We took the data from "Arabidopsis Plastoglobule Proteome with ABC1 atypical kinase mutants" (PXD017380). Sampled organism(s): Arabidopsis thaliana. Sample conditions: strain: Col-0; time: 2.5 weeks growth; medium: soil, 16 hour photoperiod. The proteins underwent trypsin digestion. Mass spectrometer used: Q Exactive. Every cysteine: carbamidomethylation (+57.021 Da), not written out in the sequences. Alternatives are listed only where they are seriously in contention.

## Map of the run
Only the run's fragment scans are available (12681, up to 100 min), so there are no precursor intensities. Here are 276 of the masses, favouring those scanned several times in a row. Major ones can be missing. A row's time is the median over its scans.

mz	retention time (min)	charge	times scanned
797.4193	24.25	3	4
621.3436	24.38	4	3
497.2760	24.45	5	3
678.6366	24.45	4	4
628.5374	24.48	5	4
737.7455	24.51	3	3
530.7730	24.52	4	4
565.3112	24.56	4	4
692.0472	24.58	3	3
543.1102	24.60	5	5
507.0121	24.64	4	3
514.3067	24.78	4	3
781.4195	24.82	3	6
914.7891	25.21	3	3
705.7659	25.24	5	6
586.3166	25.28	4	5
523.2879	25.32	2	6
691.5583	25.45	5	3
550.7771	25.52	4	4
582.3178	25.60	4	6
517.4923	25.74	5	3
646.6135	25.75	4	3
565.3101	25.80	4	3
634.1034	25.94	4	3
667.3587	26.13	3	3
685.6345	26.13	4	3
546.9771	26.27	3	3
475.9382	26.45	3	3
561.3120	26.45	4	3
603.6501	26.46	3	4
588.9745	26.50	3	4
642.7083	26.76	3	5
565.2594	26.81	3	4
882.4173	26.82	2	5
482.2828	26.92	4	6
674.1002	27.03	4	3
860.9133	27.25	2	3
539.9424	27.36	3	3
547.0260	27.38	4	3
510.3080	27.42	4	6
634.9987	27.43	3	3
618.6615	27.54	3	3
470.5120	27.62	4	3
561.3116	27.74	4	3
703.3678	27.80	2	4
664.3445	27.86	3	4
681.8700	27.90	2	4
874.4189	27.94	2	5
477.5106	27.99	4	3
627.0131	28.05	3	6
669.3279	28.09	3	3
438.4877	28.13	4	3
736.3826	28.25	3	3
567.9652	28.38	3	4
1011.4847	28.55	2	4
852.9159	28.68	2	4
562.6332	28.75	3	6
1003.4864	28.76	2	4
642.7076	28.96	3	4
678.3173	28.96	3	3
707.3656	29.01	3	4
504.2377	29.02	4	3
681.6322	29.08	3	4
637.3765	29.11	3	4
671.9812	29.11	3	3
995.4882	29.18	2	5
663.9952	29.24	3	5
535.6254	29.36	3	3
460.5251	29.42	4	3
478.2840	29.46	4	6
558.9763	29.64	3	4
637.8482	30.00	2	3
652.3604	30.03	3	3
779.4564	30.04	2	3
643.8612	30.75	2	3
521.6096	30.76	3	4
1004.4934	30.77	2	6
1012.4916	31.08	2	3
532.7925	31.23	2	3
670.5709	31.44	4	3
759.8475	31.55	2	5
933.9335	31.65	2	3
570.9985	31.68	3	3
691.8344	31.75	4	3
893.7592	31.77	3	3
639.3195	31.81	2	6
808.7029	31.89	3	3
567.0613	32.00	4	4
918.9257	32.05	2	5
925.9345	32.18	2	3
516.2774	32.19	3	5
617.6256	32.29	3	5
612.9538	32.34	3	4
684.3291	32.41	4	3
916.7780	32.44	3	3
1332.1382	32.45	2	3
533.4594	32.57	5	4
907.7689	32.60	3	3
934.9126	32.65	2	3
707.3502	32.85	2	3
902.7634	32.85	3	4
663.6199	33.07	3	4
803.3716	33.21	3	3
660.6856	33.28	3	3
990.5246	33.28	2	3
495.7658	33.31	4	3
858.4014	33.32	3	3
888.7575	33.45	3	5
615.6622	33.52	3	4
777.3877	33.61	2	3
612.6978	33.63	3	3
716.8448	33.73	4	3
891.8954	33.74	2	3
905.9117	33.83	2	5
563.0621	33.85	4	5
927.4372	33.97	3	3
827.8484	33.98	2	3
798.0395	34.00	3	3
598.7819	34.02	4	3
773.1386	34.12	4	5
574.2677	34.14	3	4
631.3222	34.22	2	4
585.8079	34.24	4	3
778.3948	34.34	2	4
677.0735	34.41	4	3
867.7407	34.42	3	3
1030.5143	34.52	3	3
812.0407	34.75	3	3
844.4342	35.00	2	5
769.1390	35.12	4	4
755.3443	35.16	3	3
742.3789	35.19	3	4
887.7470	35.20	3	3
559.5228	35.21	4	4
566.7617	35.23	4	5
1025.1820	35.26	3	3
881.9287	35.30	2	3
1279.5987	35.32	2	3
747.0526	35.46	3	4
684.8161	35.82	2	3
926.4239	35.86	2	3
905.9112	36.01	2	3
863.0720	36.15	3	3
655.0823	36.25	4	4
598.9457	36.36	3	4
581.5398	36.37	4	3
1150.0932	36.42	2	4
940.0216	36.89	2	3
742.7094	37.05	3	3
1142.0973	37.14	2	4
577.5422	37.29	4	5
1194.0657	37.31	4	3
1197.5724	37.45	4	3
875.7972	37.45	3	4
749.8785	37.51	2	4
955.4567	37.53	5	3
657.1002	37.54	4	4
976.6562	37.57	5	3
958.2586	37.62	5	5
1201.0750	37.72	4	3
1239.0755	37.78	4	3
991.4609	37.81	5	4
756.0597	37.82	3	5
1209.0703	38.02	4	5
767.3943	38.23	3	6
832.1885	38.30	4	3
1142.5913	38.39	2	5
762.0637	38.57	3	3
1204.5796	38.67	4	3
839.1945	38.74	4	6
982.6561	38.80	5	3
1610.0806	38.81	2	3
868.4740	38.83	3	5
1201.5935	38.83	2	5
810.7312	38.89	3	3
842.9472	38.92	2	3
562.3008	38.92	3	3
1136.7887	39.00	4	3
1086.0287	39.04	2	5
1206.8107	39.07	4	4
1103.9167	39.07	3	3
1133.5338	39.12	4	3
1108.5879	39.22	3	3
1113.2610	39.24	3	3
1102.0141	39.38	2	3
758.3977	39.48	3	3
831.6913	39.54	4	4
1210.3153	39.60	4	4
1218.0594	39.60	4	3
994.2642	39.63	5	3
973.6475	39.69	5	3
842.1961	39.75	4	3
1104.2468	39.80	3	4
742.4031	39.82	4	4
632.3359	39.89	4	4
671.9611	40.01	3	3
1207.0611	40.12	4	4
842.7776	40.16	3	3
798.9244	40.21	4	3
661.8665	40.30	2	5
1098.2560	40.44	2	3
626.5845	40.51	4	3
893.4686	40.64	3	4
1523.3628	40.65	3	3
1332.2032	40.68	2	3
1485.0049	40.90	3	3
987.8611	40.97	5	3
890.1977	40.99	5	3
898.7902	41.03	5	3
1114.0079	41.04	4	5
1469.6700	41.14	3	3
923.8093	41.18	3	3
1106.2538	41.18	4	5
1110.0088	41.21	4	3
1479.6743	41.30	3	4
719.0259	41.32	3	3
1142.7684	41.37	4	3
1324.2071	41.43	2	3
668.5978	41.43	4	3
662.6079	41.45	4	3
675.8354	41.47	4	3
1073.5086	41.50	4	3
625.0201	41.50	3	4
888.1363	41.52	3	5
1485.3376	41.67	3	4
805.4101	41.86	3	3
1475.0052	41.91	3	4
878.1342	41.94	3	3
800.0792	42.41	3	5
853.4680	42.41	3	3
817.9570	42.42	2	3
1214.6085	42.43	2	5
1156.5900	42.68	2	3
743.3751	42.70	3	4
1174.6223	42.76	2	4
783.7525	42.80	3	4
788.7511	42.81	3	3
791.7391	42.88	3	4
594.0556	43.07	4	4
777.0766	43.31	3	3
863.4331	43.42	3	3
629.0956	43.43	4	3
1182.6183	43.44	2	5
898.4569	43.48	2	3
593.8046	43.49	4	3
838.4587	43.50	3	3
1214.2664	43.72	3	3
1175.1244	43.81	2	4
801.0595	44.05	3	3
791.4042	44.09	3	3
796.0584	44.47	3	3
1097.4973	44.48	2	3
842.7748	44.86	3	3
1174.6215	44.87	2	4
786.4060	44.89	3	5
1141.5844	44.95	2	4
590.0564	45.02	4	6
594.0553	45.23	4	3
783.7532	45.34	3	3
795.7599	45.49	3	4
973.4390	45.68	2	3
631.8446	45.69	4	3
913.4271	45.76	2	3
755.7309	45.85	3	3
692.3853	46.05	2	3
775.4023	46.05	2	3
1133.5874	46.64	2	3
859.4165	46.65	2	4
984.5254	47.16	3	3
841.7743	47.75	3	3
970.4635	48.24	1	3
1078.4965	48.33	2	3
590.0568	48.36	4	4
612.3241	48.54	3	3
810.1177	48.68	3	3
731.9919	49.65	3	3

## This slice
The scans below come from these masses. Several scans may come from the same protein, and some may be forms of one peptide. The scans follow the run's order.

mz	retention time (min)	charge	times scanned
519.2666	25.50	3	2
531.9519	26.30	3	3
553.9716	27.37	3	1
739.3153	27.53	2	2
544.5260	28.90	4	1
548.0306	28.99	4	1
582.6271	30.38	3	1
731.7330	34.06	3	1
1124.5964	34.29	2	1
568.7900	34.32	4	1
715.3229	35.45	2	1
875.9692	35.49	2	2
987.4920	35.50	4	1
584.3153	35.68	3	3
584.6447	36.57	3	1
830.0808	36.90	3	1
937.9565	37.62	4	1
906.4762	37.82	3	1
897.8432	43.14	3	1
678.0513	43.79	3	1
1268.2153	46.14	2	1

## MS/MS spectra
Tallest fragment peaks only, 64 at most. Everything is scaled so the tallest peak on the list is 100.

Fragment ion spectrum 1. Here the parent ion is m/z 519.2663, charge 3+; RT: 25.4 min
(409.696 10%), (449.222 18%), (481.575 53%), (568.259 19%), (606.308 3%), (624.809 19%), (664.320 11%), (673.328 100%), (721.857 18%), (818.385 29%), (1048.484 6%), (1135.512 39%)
First choice: LPPLSTEPDR[+14.0157]CEK
Probability correct: 55%
Not ruled out: LPPLSTEPDRCE[+14.0157]K, probability 25%
Localization is not certain.
Protein: Thylakoid lumenal 17.4 kDa protein, chloroplastic (TL17, P81760)
Annotated peaks, taking the likeliest candidate: 409.696 is y6++, 449.222 is y11+++, 481.575 is y12+++, 568.259 is y9++, 606.308 is y4, 624.809 is y10++, 664.320 is y11-H2O++, 673.328 is y11++, 721.857 is y12++, 818.385 is y6, 1048.484 is y8, 1135.512 is y9

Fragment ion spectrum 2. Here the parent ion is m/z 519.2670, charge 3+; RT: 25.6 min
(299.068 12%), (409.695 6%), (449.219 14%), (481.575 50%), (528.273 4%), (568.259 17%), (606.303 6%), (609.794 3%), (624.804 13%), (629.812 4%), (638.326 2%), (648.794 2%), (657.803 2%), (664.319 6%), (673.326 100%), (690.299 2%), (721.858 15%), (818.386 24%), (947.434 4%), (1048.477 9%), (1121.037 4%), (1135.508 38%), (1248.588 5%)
First choice: LPPLSTEPDR[+14.0157]CEK
Probability correct: 60%
Not ruled out: LPPLSTEPDRCE[+14.0157]K, probability 25%
Localization is not certain.
Protein: Thylakoid lumenal 17.4 kDa protein, chloroplastic (TL17, P81760)
Annotated peaks, taking the likeliest candidate: 409.695 is y6++, 449.219 is y11+++, 481.575 is y12+++, 528.273 is int(PLSTE), 568.259 is y9++, 606.303 is y4, 624.804 is y10++, 664.319 is y11-H2O++, 673.326 is y11++, 721.858 is y12++, 818.386 is y6, 947.434 is y7, 1048.477 is y8, 1135.508 is y9, 1248.588 is y10

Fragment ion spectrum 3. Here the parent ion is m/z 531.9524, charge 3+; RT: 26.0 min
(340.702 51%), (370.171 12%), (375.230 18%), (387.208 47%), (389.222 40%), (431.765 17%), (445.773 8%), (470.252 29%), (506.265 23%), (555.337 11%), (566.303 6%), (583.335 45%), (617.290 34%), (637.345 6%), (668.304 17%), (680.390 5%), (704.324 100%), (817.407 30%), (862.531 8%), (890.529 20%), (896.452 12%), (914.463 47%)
First choice: ANQRLPPLSTEPDR
Probability correct: 90%
Protein: Thylakoid lumenal 17.4 kDa protein, chloroplastic (TL17, P81760)
Annotated peaks: 340.702 is b6++, 370.171 is y3-NH3, 387.208 is y3, 389.222 is b7++, 445.773 is b8++, 470.252 is b4, 506.265 is y9++, 555.337 is a5, 566.303 is b5-NH3, 583.335 is b5, 617.290 is y5, 680.390 is b6, 704.324 is y6, 817.407 is y7, 862.531 is a8, 890.529 is b8, 896.452 is y8-H2O, 914.463 is y8

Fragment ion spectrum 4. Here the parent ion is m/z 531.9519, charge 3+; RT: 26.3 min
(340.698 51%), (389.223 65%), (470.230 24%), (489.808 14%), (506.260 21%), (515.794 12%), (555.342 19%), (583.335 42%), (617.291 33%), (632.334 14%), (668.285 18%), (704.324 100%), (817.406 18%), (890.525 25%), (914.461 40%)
Same precursor as scan 3 and at about the same time. The peaks in common include that scan's b6++, b7++, b8, y5, y6, y7, y8 and y9++.
First choice: ANQRLPPLSTEPDR
Probability correct: 90%
Protein: Thylakoid lumenal 17.4 kDa protein, chloroplastic (TL17, P81760)
Annotated peaks: 340.698 is b6++, 389.223 is b7++, 506.260 is y9++, 555.342 is a5, 583.335 is b5, 617.291 is y5, 632.334 is y11-NH3++, 704.324 is y6, 817.406 is y7, 890.525 is b8, 914.461 is y8

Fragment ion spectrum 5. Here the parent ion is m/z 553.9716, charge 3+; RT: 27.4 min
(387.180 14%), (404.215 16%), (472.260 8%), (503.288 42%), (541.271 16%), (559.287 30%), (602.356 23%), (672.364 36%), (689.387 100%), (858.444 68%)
First choice: KAQGSSIEGISVVQEK
Probability correct: 99%
Protein: At5g57040 (GLXI-LIKE, Q9LTR8)
Annotated peaks: 387.180 is y3-NH3, 404.215 is y3, 472.260 is b5, 503.288 is y4, 541.271 is b6-H2O, 559.287 is b6, 602.356 is y5, 672.364 is b7, 689.387 is y6, 858.444 is b9

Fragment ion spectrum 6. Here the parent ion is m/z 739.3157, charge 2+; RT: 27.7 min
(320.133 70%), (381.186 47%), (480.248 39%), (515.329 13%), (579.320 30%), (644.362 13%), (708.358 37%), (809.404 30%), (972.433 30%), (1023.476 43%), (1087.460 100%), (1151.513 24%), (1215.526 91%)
First choice: FDGADM[+31.9898]TEVVM[+15.9949]SK
Probability correct: 90%
Protein: Thylakoid lumenal 17.4 kDa protein, chloroplastic (TL17, P81760)
Annotated peaks: 381.186 is y3, 480.248 is y4, 579.320 is y5, 644.362 is y6-CH4SO, 708.358 is y6, 809.404 is y7, 972.433 is y8, 1087.460 is y9, 1215.526 is y11

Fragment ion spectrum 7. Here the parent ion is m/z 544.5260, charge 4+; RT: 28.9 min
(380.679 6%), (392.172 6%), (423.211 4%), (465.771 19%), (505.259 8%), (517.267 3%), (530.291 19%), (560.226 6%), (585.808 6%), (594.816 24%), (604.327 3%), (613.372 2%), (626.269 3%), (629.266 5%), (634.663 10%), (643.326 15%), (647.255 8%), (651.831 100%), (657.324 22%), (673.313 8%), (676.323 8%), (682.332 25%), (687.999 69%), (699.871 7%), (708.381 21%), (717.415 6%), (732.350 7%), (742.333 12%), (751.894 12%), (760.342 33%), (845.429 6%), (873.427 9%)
First choice: ICRNESINEEGRLVLGCR
Probability correct: 99%
Protein: Thylakoid lumenal 17.4 kDa protein, chloroplastic (TL17, P81760)
Annotated peaks: 380.679 is b6++, 392.172 is y3, 465.771 is y8++, 505.259 is y4, 530.291 is y9++, 560.226 is int(CRNE), 585.808 is y10-H2O++, 594.816 is y10++, 604.327 is y5, 634.663 is y16+++, 643.326 is y11-NH3++, 651.831 is y11++, 673.313 is b5, 687.999 is y17+++, 699.871 is y12-NH3++, 708.381 is y12++, 717.415 is y6, 732.350 is a6, 742.333 is b6-H2O, 751.894 is y13++, 760.342 is b6, 845.429 is a7, 873.427 is b7

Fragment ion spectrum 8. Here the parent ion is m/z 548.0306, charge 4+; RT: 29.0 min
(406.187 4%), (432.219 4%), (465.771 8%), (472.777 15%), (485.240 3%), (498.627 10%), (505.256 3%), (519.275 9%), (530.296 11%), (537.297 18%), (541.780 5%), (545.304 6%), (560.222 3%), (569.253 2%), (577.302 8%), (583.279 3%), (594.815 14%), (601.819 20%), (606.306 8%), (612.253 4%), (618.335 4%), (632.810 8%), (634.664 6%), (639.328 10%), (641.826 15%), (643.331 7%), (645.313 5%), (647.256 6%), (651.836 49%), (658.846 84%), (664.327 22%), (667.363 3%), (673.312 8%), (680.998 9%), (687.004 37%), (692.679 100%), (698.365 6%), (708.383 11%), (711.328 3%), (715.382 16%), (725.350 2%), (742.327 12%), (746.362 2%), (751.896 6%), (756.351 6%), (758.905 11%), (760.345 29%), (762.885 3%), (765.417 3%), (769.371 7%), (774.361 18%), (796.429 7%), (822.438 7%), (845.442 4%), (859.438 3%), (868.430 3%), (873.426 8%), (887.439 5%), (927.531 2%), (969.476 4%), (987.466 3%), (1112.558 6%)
Compared with scan 7, this peptide measures about 14.02 Da heavier. Shared peaks include scan 7's b5, b6 and b7. Shifted by that mass, divided by the ion's charge: scan 7's y3 to 406.187, y4 to 519.275, y5 to 618.335, y8++ to 472.777, y9++ to 537.297.
First choice: ICRNESINEEGRLVLGCR[+14.0157]
Probability correct: 80%
Protein: Thylakoid lumenal 17.4 kDa protein, chloroplastic (TL17, P81760), if the peptide is right
Annotated peaks: 406.187 is y3, 472.777 is y8++, 485.240 is b8-H2O++, 519.275 is y4, 537.297 is y9++, 560.222 is int(CRNE), 601.819 is y10++, 618.335 is y5, 639.328 is y16+++, 645.313 is a5, 658.846 is y11++, 673.312 is b5, 692.679 is y17+++, 715.382 is y12++, 742.327 is b6-H2O, 758.905 is y13++, 760.345 is b6, 873.426 is b7, 927.531 is y8-NH3, 969.476 is b8-H2O, 987.466 is b8

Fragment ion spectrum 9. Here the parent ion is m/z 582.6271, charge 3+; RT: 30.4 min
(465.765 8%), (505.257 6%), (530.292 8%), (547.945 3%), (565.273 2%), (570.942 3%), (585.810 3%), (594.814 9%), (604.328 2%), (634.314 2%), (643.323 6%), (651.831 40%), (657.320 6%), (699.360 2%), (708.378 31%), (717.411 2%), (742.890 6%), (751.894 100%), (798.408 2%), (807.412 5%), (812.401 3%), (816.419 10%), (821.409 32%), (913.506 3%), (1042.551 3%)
Against scan 7, the neutral mass is about 429.22 Da lighter. Recurring here: that scan's y4, y5, y6, y9++, y10++, y11++, y12++ and y13++.
First choice: NESINEEGRLVLGCR
Probability correct: 99%
Protein: Thylakoid lumenal 17.4 kDa protein, chloroplastic (TL17, P81760)
Annotated peaks: 505.257 is y4, 530.292 is y9++, 585.810 is y10-H2O++, 594.814 is y10++, 604.328 is y5, 643.323 is y11-NH3++, 651.831 is y11++, 708.378 is y12++, 717.411 is y6, 742.890 is y13-H2O++, 751.894 is y13++, 807.412 is y14-H2O++, 816.419 is y14++, 913.506 is y8-NH3, 1042.551 is y9-NH3

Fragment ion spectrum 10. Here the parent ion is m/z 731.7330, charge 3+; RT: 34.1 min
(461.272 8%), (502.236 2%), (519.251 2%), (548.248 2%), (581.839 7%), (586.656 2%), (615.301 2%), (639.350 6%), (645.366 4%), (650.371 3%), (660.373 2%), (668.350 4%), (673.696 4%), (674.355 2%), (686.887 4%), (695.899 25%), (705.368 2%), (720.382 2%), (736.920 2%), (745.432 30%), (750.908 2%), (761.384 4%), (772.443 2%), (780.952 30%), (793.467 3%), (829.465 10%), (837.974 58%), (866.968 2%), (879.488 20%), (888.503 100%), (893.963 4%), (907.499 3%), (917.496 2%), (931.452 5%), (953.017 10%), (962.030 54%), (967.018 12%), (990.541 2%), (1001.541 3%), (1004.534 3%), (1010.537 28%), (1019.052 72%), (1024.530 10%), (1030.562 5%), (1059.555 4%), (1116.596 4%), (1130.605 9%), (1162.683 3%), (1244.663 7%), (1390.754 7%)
First choice: GVNFTNAVIDRVNFGKSNLK
Probability correct: 99%
Protein: Thylakoid lumenal 17.4 kDa protein, chloroplastic (TL17, P81760)
Annotated peaks: 461.272 is y4, 502.236 is b5-NH3, 519.251 is b5, 581.839 is y10++, 615.301 is b6-H2O, 639.350 is y11++, 686.887 is y12-H2O++, 695.899 is y12++, 736.920 is y13-NH3++, 745.432 is y13++, 772.443 is y14-NH3++, 780.952 is y14++, 793.467 is y7, 829.465 is y15-NH3++, 837.974 is y15++, 866.968 is b16++, 879.488 is y16-H2O++, 888.503 is y16++, 907.499 is y8, 953.017 is y17-H2O++, 962.030 is y17++, 1010.537 is y18-NH3++, 1019.052 is y18++, 1162.683 is y10, 1390.754 is y12

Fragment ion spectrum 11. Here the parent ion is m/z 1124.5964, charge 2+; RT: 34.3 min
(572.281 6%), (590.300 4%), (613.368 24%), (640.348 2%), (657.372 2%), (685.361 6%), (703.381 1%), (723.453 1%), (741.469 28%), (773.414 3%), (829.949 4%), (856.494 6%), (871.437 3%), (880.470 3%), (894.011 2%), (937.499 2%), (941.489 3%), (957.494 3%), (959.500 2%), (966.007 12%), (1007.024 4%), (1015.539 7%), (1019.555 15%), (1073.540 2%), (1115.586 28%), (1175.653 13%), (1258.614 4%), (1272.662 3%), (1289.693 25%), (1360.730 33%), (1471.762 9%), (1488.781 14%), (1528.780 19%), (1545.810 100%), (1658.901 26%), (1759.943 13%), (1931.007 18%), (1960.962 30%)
First choice: AFVGNTIGQANGVYDKPLDLR
Probability correct: 99%
Protein: Thylakoid lumenal 17.4 kDa protein, chloroplastic (TL17, P81760)
Annotated peaks: 572.281 is b6-H2O, 590.300 is b6, 613.368 is y5, 685.361 is b7-H2O, 703.381 is b7, 723.453 is y6-H2O, 741.469 is y6, 773.414 is y14++, 829.949 is y15++, 856.494 is y7, 871.437 is b9-NH3, 880.470 is y16++, 937.499 is y17++, 941.489 is b10-H2O, 957.494 is y18-NH3++, 959.500 is b10, 966.007 is y18++, 1007.024 is y19-NH3++, 1015.539 is y19++, 1019.555 is y8, 1073.540 is b11, 1115.586 is prec-H2O++, 1175.653 is y10, 1272.662 is y11-NH3, 1289.693 is y11, 1360.730 is y12, 1471.762 is y13-NH3, 1488.781 is y13, 1528.780 is y14-NH3, 1545.810 is y14, 1658.901 is y15, 1759.943 is y16, 1931.007 is y18, 1960.962 is b19

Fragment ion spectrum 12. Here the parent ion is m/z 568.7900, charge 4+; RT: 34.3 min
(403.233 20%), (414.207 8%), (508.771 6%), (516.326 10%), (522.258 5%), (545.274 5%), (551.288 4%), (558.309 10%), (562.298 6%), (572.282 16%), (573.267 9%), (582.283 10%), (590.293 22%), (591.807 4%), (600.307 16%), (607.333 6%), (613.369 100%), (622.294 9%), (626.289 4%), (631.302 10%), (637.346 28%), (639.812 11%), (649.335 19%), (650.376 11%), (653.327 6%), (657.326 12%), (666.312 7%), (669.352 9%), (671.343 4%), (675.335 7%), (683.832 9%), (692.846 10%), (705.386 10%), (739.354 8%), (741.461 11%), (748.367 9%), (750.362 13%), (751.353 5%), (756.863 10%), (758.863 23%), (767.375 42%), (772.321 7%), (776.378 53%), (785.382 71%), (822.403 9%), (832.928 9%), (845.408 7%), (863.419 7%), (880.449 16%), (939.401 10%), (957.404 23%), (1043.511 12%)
Relative to scan 11, this peptide measures about 23.95 Da heavier. Shared peaks include scan 11's b6, y5 and y6. Moved by the same mass, divided by the ion's charge: that scan's y7 to 880.449, y8 to 1043.511, y14++ to 785.382.
First choice: AFVGNTIGQANGVYDKPLDLR plus an aluminium ion in place of three protons (+23.958 Da), site not determined
Probability correct: 90%
Protein: Thylakoid lumenal 17.4 kDa protein, chloroplastic (TL17, P81760)
Annotated peaks: 403.233 is y3, 522.258 is y8++, 562.298 is a6, 572.282 is b6-H2O, 573.267 is b6-NH3, 590.293 is b6, 600.307 is y10++, 613.369 is y5, 657.326 is y11++, 683.832 is y12-H2O++, 692.846 is y12++, 741.461 is y6, 748.367 is y13-NH3++, 776.378 is y14-H2O++, 785.382 is y14++, 832.928 is y15-H2O++, 863.419 is y7-NH3, 880.449 is y7, 1043.511 is y8

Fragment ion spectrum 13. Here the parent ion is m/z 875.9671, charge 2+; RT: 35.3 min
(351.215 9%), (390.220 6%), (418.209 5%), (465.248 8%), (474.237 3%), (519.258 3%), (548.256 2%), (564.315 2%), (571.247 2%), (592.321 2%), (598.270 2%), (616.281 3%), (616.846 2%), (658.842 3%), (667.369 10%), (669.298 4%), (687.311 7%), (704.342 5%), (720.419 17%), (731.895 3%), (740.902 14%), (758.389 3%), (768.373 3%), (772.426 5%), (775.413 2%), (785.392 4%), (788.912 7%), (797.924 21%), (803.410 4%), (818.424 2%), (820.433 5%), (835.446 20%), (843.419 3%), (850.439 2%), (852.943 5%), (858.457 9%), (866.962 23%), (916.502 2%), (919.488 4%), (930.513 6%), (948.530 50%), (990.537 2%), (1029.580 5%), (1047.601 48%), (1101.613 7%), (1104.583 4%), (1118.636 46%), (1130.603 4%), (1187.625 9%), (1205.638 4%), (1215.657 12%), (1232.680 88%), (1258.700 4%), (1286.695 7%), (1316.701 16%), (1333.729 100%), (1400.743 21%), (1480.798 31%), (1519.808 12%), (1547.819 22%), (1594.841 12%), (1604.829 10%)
Against scan 10, this peptide measures about 442.26 Da lighter. Recurring here: that scan's b5. Shifted by that mass, divided by the ion's charge: scan 10's y8 to 465.248 (y4 here), y10 to 720.419 (y6 here), y15++ to 616.846 (y11++ here), y16++ to 667.369 (y12++ here), y17++ to 740.902 (y13++ here).
First choice: GVNFTNAVIDRVNFGK
Probability correct: 99%
Protein: Thylakoid lumenal 17.4 kDa protein, chloroplastic (TL17, P81760)
Annotated peaks: 418.209 is b4, 465.248 is y4, 519.258 is b5, 564.315 is y5, 616.281 is b6-NH3, 616.846 is y11++, 667.369 is y12++, 687.311 is b7-NH3, 704.342 is b7, 720.419 is y6, 731.895 is y13-H2O++, 740.902 is y13++, 775.413 is a8, 785.392 is b8-H2O, 788.912 is y14-H2O++, 797.924 is y14++, 803.410 is b8, 818.424 is y7-NH3, 835.446 is y7, 866.962 is prec-H2O++, 916.502 is b9, 930.513 is y8-H2O, 948.530 is y8, 1029.580 is y9-H2O, 1047.601 is y9, 1101.613 is y10-NH3, 1118.636 is y10, 1187.625 is b11, 1215.657 is y11-NH3, 1232.680 is y11, 1258.700 is a12, 1286.695 is b12, 1316.701 is y12-NH3, 1333.729 is y12, 1400.743 is b13, 1480.798 is y13, 1519.808 is a14, 1547.819 is b14, 1594.841 is y14, 1604.829 is b15

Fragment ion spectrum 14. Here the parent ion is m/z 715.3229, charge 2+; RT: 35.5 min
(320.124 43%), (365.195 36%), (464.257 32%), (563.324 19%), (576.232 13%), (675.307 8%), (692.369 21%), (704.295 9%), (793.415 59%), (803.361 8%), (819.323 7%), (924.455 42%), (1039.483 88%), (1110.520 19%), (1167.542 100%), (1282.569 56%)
Compared with scan 6, this peptide measures about 47.99 Da lighter. Moved by the same mass: scan 6's y8 to 924.455, y9 to 1039.483, y11 to 1167.542.
First choice: FDGADMTEVVMSK
Probability correct: 99%
Protein: Thylakoid lumenal 17.4 kDa protein, chloroplastic (TL17, P81760)
Annotated peaks: 320.124 is b3, 464.257 is y4, 563.324 is y5, 692.369 is y6, 793.415 is y7, 924.455 is y8, 1039.483 is y9, 1110.520 is y10, 1167.542 is y11, 1282.569 is y12

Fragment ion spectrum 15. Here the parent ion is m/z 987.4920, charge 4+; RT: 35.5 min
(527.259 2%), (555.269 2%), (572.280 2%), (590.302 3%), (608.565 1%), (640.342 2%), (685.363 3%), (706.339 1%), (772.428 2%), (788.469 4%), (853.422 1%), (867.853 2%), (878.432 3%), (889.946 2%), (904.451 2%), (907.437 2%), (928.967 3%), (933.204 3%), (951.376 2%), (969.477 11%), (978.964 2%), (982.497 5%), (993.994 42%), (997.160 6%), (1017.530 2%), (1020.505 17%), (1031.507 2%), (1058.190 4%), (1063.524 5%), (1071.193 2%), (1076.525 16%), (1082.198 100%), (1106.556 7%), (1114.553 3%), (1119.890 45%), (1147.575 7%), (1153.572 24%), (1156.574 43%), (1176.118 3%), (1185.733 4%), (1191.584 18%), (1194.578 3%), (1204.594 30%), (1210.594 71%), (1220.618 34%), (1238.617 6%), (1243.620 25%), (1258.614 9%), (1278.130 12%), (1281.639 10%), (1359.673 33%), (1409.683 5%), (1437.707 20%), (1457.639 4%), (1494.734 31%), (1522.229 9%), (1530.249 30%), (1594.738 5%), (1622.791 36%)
Compared with scan 12, the neutral mass is about 1674.81 Da heavier. Shifted by that mass, divided by the ion's charge: that scan's y8++ to 1359.673 (y22++ here), y10++ to 1437.707 (y24++ here), y11++ to 1494.734 (y25++ here), y12++ to 1530.249 (y26++ here), y14++ to 1622.791 (y28++ here).
First choice: AFVGNTIGQANGVYDKPLDLR[+14.0157]FCDYTNDQTNLKGK
Probability correct: 60%
Not ruled out: AFVGNTIGQANGVYDKPLDLRFCD[+14.0157]YTNDQTNLKGK, probability 25%
Localization is not certain.
Protein: Thylakoid lumenal 17.4 kDa protein, chloroplastic (TL17, P81760)
Annotated peaks, taking the likeliest candidate: 572.280 is b6-H2O, 685.363 is b7-H2O, 788.469 is y7, 993.994 is y16++, 1017.530 is y9, 1020.505 is y26+++, 1082.198 is y28+++, 1119.890 is y29+++, 1147.575 is y19-H2O++, 1153.572 is y30+++, 1156.574 is y19++, 1191.584 is y31+++, 1210.594 is y32+++, 1220.618 is y20++, 1243.620 is y33+++, 1278.130 is y21++, 1281.639 is y11, 1359.673 is y22++, 1437.707 is y24++, 1494.734 is y25++, 1530.249 is y26++, 1622.791 is y28++

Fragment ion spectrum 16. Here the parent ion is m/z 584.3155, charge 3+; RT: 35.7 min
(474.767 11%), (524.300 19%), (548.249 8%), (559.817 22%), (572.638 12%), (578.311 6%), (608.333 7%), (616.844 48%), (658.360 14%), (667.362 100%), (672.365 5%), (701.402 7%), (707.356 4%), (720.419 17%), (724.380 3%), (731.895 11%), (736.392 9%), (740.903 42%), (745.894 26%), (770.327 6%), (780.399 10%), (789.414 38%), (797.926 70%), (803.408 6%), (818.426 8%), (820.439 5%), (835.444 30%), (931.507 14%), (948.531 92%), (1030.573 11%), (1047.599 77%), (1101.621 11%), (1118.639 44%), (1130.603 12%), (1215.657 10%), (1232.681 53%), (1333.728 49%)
The same neutral mass as scan 13, at another charge and at about the same time. Shared peaks include scan 13's y9, y10, y11, y11++, y12, y12++, y13++ and y14++.
First choice: GVNFTNAVIDRVNFGK
Probability correct: 99%
Protein: Thylakoid lumenal 17.4 kDa protein, chloroplastic (TL17, P81760)
Annotated peaks: 474.767 is y8++, 524.300 is y9++, 559.817 is y10++, 578.311 is prec-H2O+++, 608.333 is y11-NH3++, 616.844 is y11++, 658.360 is y12-H2O++, 667.362 is y12++, 720.419 is y6, 731.895 is y13-H2O++, 740.903 is y13++, 789.414 is y14-NH3++, 797.926 is y14++, 803.408 is b8, 818.426 is y7-NH3, 835.444 is y7, 931.507 is y8-NH3, 948.531 is y8, 1030.573 is y9-NH3, 1047.599 is y9, 1118.639 is y10, 1215.657 is y11-NH3, 1232.681 is y11, 1333.728 is y12

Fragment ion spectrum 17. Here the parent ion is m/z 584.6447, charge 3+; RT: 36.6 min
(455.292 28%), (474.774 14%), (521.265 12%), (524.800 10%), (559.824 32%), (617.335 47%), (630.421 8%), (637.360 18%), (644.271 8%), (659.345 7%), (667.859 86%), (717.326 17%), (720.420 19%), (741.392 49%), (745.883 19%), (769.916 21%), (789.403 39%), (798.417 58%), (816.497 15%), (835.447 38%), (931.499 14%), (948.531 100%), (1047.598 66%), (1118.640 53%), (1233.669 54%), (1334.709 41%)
Relative to scan 16, this peptide measures about 0.99 Da heavier. Recurring here: scan 16's y6, y7, y8, y8++, y9, y10 and y10++. Moved by the same mass, divided by the ion's charge: scan 16's y11 to 1233.669, y11++ to 617.335, y12 to 1334.709, y12++ to 667.859, y13++ to 741.392.
First choice: GVNFTN[+0.9840]AVIDRVNFGK
Probability correct: 99%
Protein: Thylakoid lumenal 17.4 kDa protein, chloroplastic (TL17, P81760)
Annotated peaks: 474.774 is y8++, 559.824 is y10++, 617.335 is y11++, 659.345 is y12-NH3++, 667.859 is y12++, 720.420 is y6, 741.392 is y13++, 789.403 is y14-H2O++, 798.417 is y14++, 835.447 is y7, 931.499 is y8-NH3, 948.531 is y8, 1047.598 is y9, 1118.640 is y10, 1233.669 is y11, 1334.709 is y12

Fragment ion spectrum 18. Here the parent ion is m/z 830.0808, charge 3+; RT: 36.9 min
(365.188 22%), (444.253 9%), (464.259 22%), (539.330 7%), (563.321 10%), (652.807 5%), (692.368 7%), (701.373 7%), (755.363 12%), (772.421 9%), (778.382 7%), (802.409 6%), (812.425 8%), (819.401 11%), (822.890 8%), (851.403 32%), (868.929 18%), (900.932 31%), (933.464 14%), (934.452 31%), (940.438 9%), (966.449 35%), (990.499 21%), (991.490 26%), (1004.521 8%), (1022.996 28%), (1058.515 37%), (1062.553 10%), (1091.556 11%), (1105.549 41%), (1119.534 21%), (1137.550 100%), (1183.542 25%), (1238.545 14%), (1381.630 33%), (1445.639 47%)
Against scan 14, the neutral mass is about 1058.59 Da heavier. The peaks in common include scan 14's y4, y5 and y6.
First choice: TLSAALMVGAKFDGADM[+15.9949]TEVVMSK
Probability correct: 99%
Protein: Thylakoid lumenal 17.4 kDa protein, chloroplastic (TL17, P81760)
Annotated peaks: 365.188 is y3, 444.253 is b5, 464.259 is y4, 563.321 is y5, 692.368 is y6, 819.401 is y16-CH4SO++, 822.890 is y15++, 851.403 is y16++, 868.929 is y17-CH4SO++, 900.932 is y17++, 934.452 is y18-CH4SO++, 966.449 is y18++, 1022.996 is y19++, 1058.515 is y20++, 1105.549 is y22-CH4SO++, 1119.534 is b22-NH3++, 1137.550 is y22++, 1183.542 is y11, 1381.630 is y13-CH4SO, 1445.639 is y13

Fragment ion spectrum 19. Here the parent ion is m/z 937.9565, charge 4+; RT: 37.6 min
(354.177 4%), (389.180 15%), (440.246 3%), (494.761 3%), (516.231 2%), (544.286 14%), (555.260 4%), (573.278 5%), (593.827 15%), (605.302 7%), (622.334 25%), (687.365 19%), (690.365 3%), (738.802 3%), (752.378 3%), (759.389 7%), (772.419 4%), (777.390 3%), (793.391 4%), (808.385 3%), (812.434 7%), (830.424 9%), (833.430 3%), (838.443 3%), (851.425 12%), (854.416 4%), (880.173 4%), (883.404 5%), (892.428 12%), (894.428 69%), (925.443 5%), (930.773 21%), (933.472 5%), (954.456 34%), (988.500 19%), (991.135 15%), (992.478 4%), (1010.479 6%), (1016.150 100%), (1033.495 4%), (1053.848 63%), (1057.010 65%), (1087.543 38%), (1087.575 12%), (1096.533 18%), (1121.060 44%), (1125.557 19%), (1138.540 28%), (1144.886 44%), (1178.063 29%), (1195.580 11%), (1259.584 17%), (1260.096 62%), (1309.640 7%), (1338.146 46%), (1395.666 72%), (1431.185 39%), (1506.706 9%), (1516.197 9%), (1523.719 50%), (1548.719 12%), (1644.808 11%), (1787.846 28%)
Against scan 12, this peptide measures about 1476.67 Da heavier. Shifted by that mass, divided by the ion's charge: that scan's y11++ to 1395.666 (y23++ here), y12++ to 1431.185 (y24++ here), y14++ to 1523.719 (y26++ here).
First choice: AFVGNTIGQAN[+0.9840]GVYDKPLDLRFCDYTNDQTNLK
Probability correct: 90%
Protein: Thylakoid lumenal 17.4 kDa protein, chloroplastic (TL17, P81760)
Annotated peaks: 573.278 is b6-NH3, 892.428 is y22+++, 894.428 is y14++, 930.773 is y23+++, 933.472 is y8, 954.456 is y24+++, 1016.150 is y26+++, 1053.848 is y27+++, 1057.010 is y17++, 1087.543 is y28+++, 1096.533 is y9, 1121.060 is y18++, 1125.557 is y29+++, 1260.096 is y20++, 1309.640 is y21++, 1338.146 is y22++, 1395.666 is y23++, 1431.185 is y24++, 1523.719 is y26++, 1787.846 is y14

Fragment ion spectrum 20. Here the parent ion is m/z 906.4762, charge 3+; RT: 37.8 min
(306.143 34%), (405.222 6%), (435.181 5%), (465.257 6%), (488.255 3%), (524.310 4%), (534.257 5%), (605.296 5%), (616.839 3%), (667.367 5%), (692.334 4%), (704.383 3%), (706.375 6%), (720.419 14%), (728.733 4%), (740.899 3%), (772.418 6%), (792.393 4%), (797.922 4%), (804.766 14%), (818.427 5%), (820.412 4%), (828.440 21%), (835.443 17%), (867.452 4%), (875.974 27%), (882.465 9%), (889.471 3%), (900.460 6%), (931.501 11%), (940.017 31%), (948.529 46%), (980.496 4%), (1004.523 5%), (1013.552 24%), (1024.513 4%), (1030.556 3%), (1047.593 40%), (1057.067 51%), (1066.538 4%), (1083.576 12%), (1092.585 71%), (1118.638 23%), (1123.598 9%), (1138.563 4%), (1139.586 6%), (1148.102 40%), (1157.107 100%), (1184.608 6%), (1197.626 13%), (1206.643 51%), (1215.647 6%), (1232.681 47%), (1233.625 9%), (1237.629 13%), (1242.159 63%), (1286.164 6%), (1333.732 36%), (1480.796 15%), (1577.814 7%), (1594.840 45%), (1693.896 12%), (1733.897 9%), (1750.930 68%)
Compared with scan 16, the neutral mass is about 966.48 Da heavier. The peaks in common include that scan's y9, y10, y11, y11++, y12, y12++, y13++ and y14++.
First choice: AYAVEASFKGVNFTNAVIDRVNFGK
Probability correct: 99%
Protein: Thylakoid lumenal 17.4 kDa protein, chloroplastic (TL17, P81760)
Annotated peaks: 306.143 is b3, 534.257 is b5, 605.296 is b6, 616.839 is y11++, 667.367 is y12++, 692.334 is b7, 720.419 is y6, 740.899 is y13++, 797.922 is y14++, 804.766 is y22+++, 828.440 is y23+++, 835.443 is y7, 867.452 is y16-NH3++, 875.974 is y16++, 931.501 is y8-NH3, 940.017 is y17++, 948.529 is y8, 1013.552 is y18++, 1024.513 is b10, 1047.593 is y9, 1057.067 is y19++, 1083.576 is y20-H2O++, 1092.585 is y20++, 1118.638 is y10, 1148.102 is y21-H2O++, 1157.107 is y21++, 1197.626 is y22-H2O++, 1206.643 is y22++, 1215.647 is y11-NH3, 1232.681 is y11, 1237.629 is b12, 1242.159 is y23++, 1286.164 is b24++, 1333.732 is y12, 1480.796 is y13, 1577.814 is y14-NH3, 1594.840 is y14, 1693.896 is y15, 1733.897 is y16-NH3, 1750.930 is y16

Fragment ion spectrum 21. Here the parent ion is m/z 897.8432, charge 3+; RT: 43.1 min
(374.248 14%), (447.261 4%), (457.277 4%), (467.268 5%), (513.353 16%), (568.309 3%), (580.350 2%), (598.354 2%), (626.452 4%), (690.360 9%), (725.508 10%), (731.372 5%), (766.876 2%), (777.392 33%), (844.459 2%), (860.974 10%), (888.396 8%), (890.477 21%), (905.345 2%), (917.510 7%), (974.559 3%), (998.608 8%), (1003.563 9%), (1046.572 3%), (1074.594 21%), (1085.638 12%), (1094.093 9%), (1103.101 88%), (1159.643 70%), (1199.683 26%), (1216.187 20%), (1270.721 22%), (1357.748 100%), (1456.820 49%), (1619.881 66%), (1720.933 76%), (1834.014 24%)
First choice: FLILGGGSLLTYVSANSTGDVLPIKR
Probability correct: 99%
Protein: Photosystem I reaction center subunit VI-2, chloroplastic (PSAH2, Q9SUI6)
Annotated peaks: 374.248 is b3, 513.353 is y4, 725.508 is y6, 860.974 is y16++, 917.510 is y17++, 998.608 is y9, 1074.594 is y21++, 1085.638 is y10, 1094.093 is y22-H2O++, 1103.101 is y22++, 1159.643 is y23++, 1199.683 is y11, 1216.187 is y24++, 1270.721 is y12, 1357.748 is y13, 1456.820 is y14, 1619.881 is y15, 1720.933 is y16, 1834.014 is y17

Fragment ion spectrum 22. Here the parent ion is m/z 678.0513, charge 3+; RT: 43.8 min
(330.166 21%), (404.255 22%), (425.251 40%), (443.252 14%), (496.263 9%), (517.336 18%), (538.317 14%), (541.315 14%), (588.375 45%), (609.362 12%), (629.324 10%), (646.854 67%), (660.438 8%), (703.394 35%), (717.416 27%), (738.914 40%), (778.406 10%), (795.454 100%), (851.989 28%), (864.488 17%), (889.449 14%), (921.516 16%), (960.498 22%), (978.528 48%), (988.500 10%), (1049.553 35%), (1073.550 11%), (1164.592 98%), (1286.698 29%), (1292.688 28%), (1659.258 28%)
First choice: ESLLLALKDAGGFEALVTGK
Probability correct: 99%
Protein: Probable plastid-lipid-associated protein 13, chloroplastic (PAP13, Q8S9M1)
Annotated peaks: 330.166 is b3, 404.255 is y4, 443.252 is b4, 517.336 is y5, 538.317 is b5-H2O, 588.375 is y6, 609.362 is b6-H2O, 646.854 is y13++, 703.394 is y14++, 717.416 is y7, 738.914 is y15++, 795.454 is y16++, 851.989 is y17++, 864.488 is y8, 921.516 is y9, 960.498 is y10-H2O, 978.528 is y10, 1049.553 is y11, 1164.592 is y12, 1292.688 is y13

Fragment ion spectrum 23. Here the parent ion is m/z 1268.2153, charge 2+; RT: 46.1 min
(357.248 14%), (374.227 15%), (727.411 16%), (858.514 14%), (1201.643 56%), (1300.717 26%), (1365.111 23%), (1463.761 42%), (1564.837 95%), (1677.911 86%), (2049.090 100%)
Against scan 21, this peptide measures about 156.09 Da lighter. Moved by the same mass: scan 21's y13 to 1201.643 (y12 here), y14 to 1300.717 (y13 here), y15 to 1463.761 (y14 here), y16 to 1564.837 (y15 here), y17 to 1677.911 (y16 here).
First choice: FLILGGGSLLTYVSANSTGDVLPIK
Probability correct: 90%
Protein: Photosystem I reaction center subunit VI-2, chloroplastic (PSAH2, Q9SUI6)
Annotated peaks: 357.248 is y3, 727.411 is b8-H2O, 858.514 is b9, 1201.643 is y12, 1300.717 is y13, 1463.761 is y14, 1564.837 is y15, 1677.911 is y16, 2049.090 is y21

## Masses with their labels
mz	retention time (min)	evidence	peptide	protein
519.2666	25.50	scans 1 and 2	LPPLSTEPDR[+14.0157]CEK (site uncertain)	TL17
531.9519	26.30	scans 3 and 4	ANQRLPPLSTEPDR	TL17
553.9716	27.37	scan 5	KAQGSSIEGISVVQEK	GLXI-LIKE
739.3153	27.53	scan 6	FDGADM[+31.9898]TEVVM[+15.9949]SK	TL17
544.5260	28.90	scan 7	ICRNESINEEGRLVLGCR	TL17
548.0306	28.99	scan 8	ICRNESINEEGRLVLGCR[+14.0157] (uncertain)	TL17, if the peptide is right
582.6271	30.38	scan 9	NESINEEGRLVLGCR	TL17
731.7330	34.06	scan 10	GVNFTNAVIDRVNFGKSNLK	TL17
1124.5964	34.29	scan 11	AFVGNTIGQANGVYDKPLDLR	TL17
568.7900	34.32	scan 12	AFVGNTIGQANGVYDKPLDLR with an aluminium ion in place of three protons (+23.958 Da) (unlocalised)	TL17
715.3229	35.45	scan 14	FDGADMTEVVMSK	TL17
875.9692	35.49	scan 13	GVNFTNAVIDRVNFGK	TL17
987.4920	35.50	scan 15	AFVGNTIGQANGVYDKPLDLR[+14.0157]FCDYTNDQTNLKGK (site uncertain)	TL17
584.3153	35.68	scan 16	GVNFTNAVIDRVNFGK	TL17
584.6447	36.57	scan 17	GVNFTN[+0.9840]AVIDRVNFGK	TL17
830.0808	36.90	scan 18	TLSAALMVGAKFDGADM[+15.9949]TEVVMSK	TL17
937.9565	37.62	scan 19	AFVGNTIGQAN[+0.9840]GVYDKPLDLRFCDYTNDQTNLK	TL17
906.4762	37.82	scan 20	AYAVEASFKGVNFTNAVIDRVNFGK	TL17
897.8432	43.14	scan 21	FLILGGGSLLTYVSANSTGDVLPIKR	PSAH2
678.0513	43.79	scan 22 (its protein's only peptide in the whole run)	ESLLLALKDAGGFEALVTGK	PAP13 (rests on one peptide)
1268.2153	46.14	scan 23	FLILGGGSLLTYVSANSTGDVLPIK	PSAH2

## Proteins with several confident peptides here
- Scans 1, 2, 3, 4, 6, 7, 9, 10, 11, 12, 13, 14, 15, 16, 17, 18, 19 and 20: 12 peptides of Thylakoid lumenal 17.4 kDa protein, chloroplastic (TL17, P81760). These scans cover residues 78-182 and 219-236 of its 236 residues. Scan 8 may belong here too.
- Scans 21 and 23: 2 peptides of Photosystem I reaction center subunit VI-2, chloroplastic (PSAH2, Q9SUI6). These scans cover residues 106-131 of its 145 residues.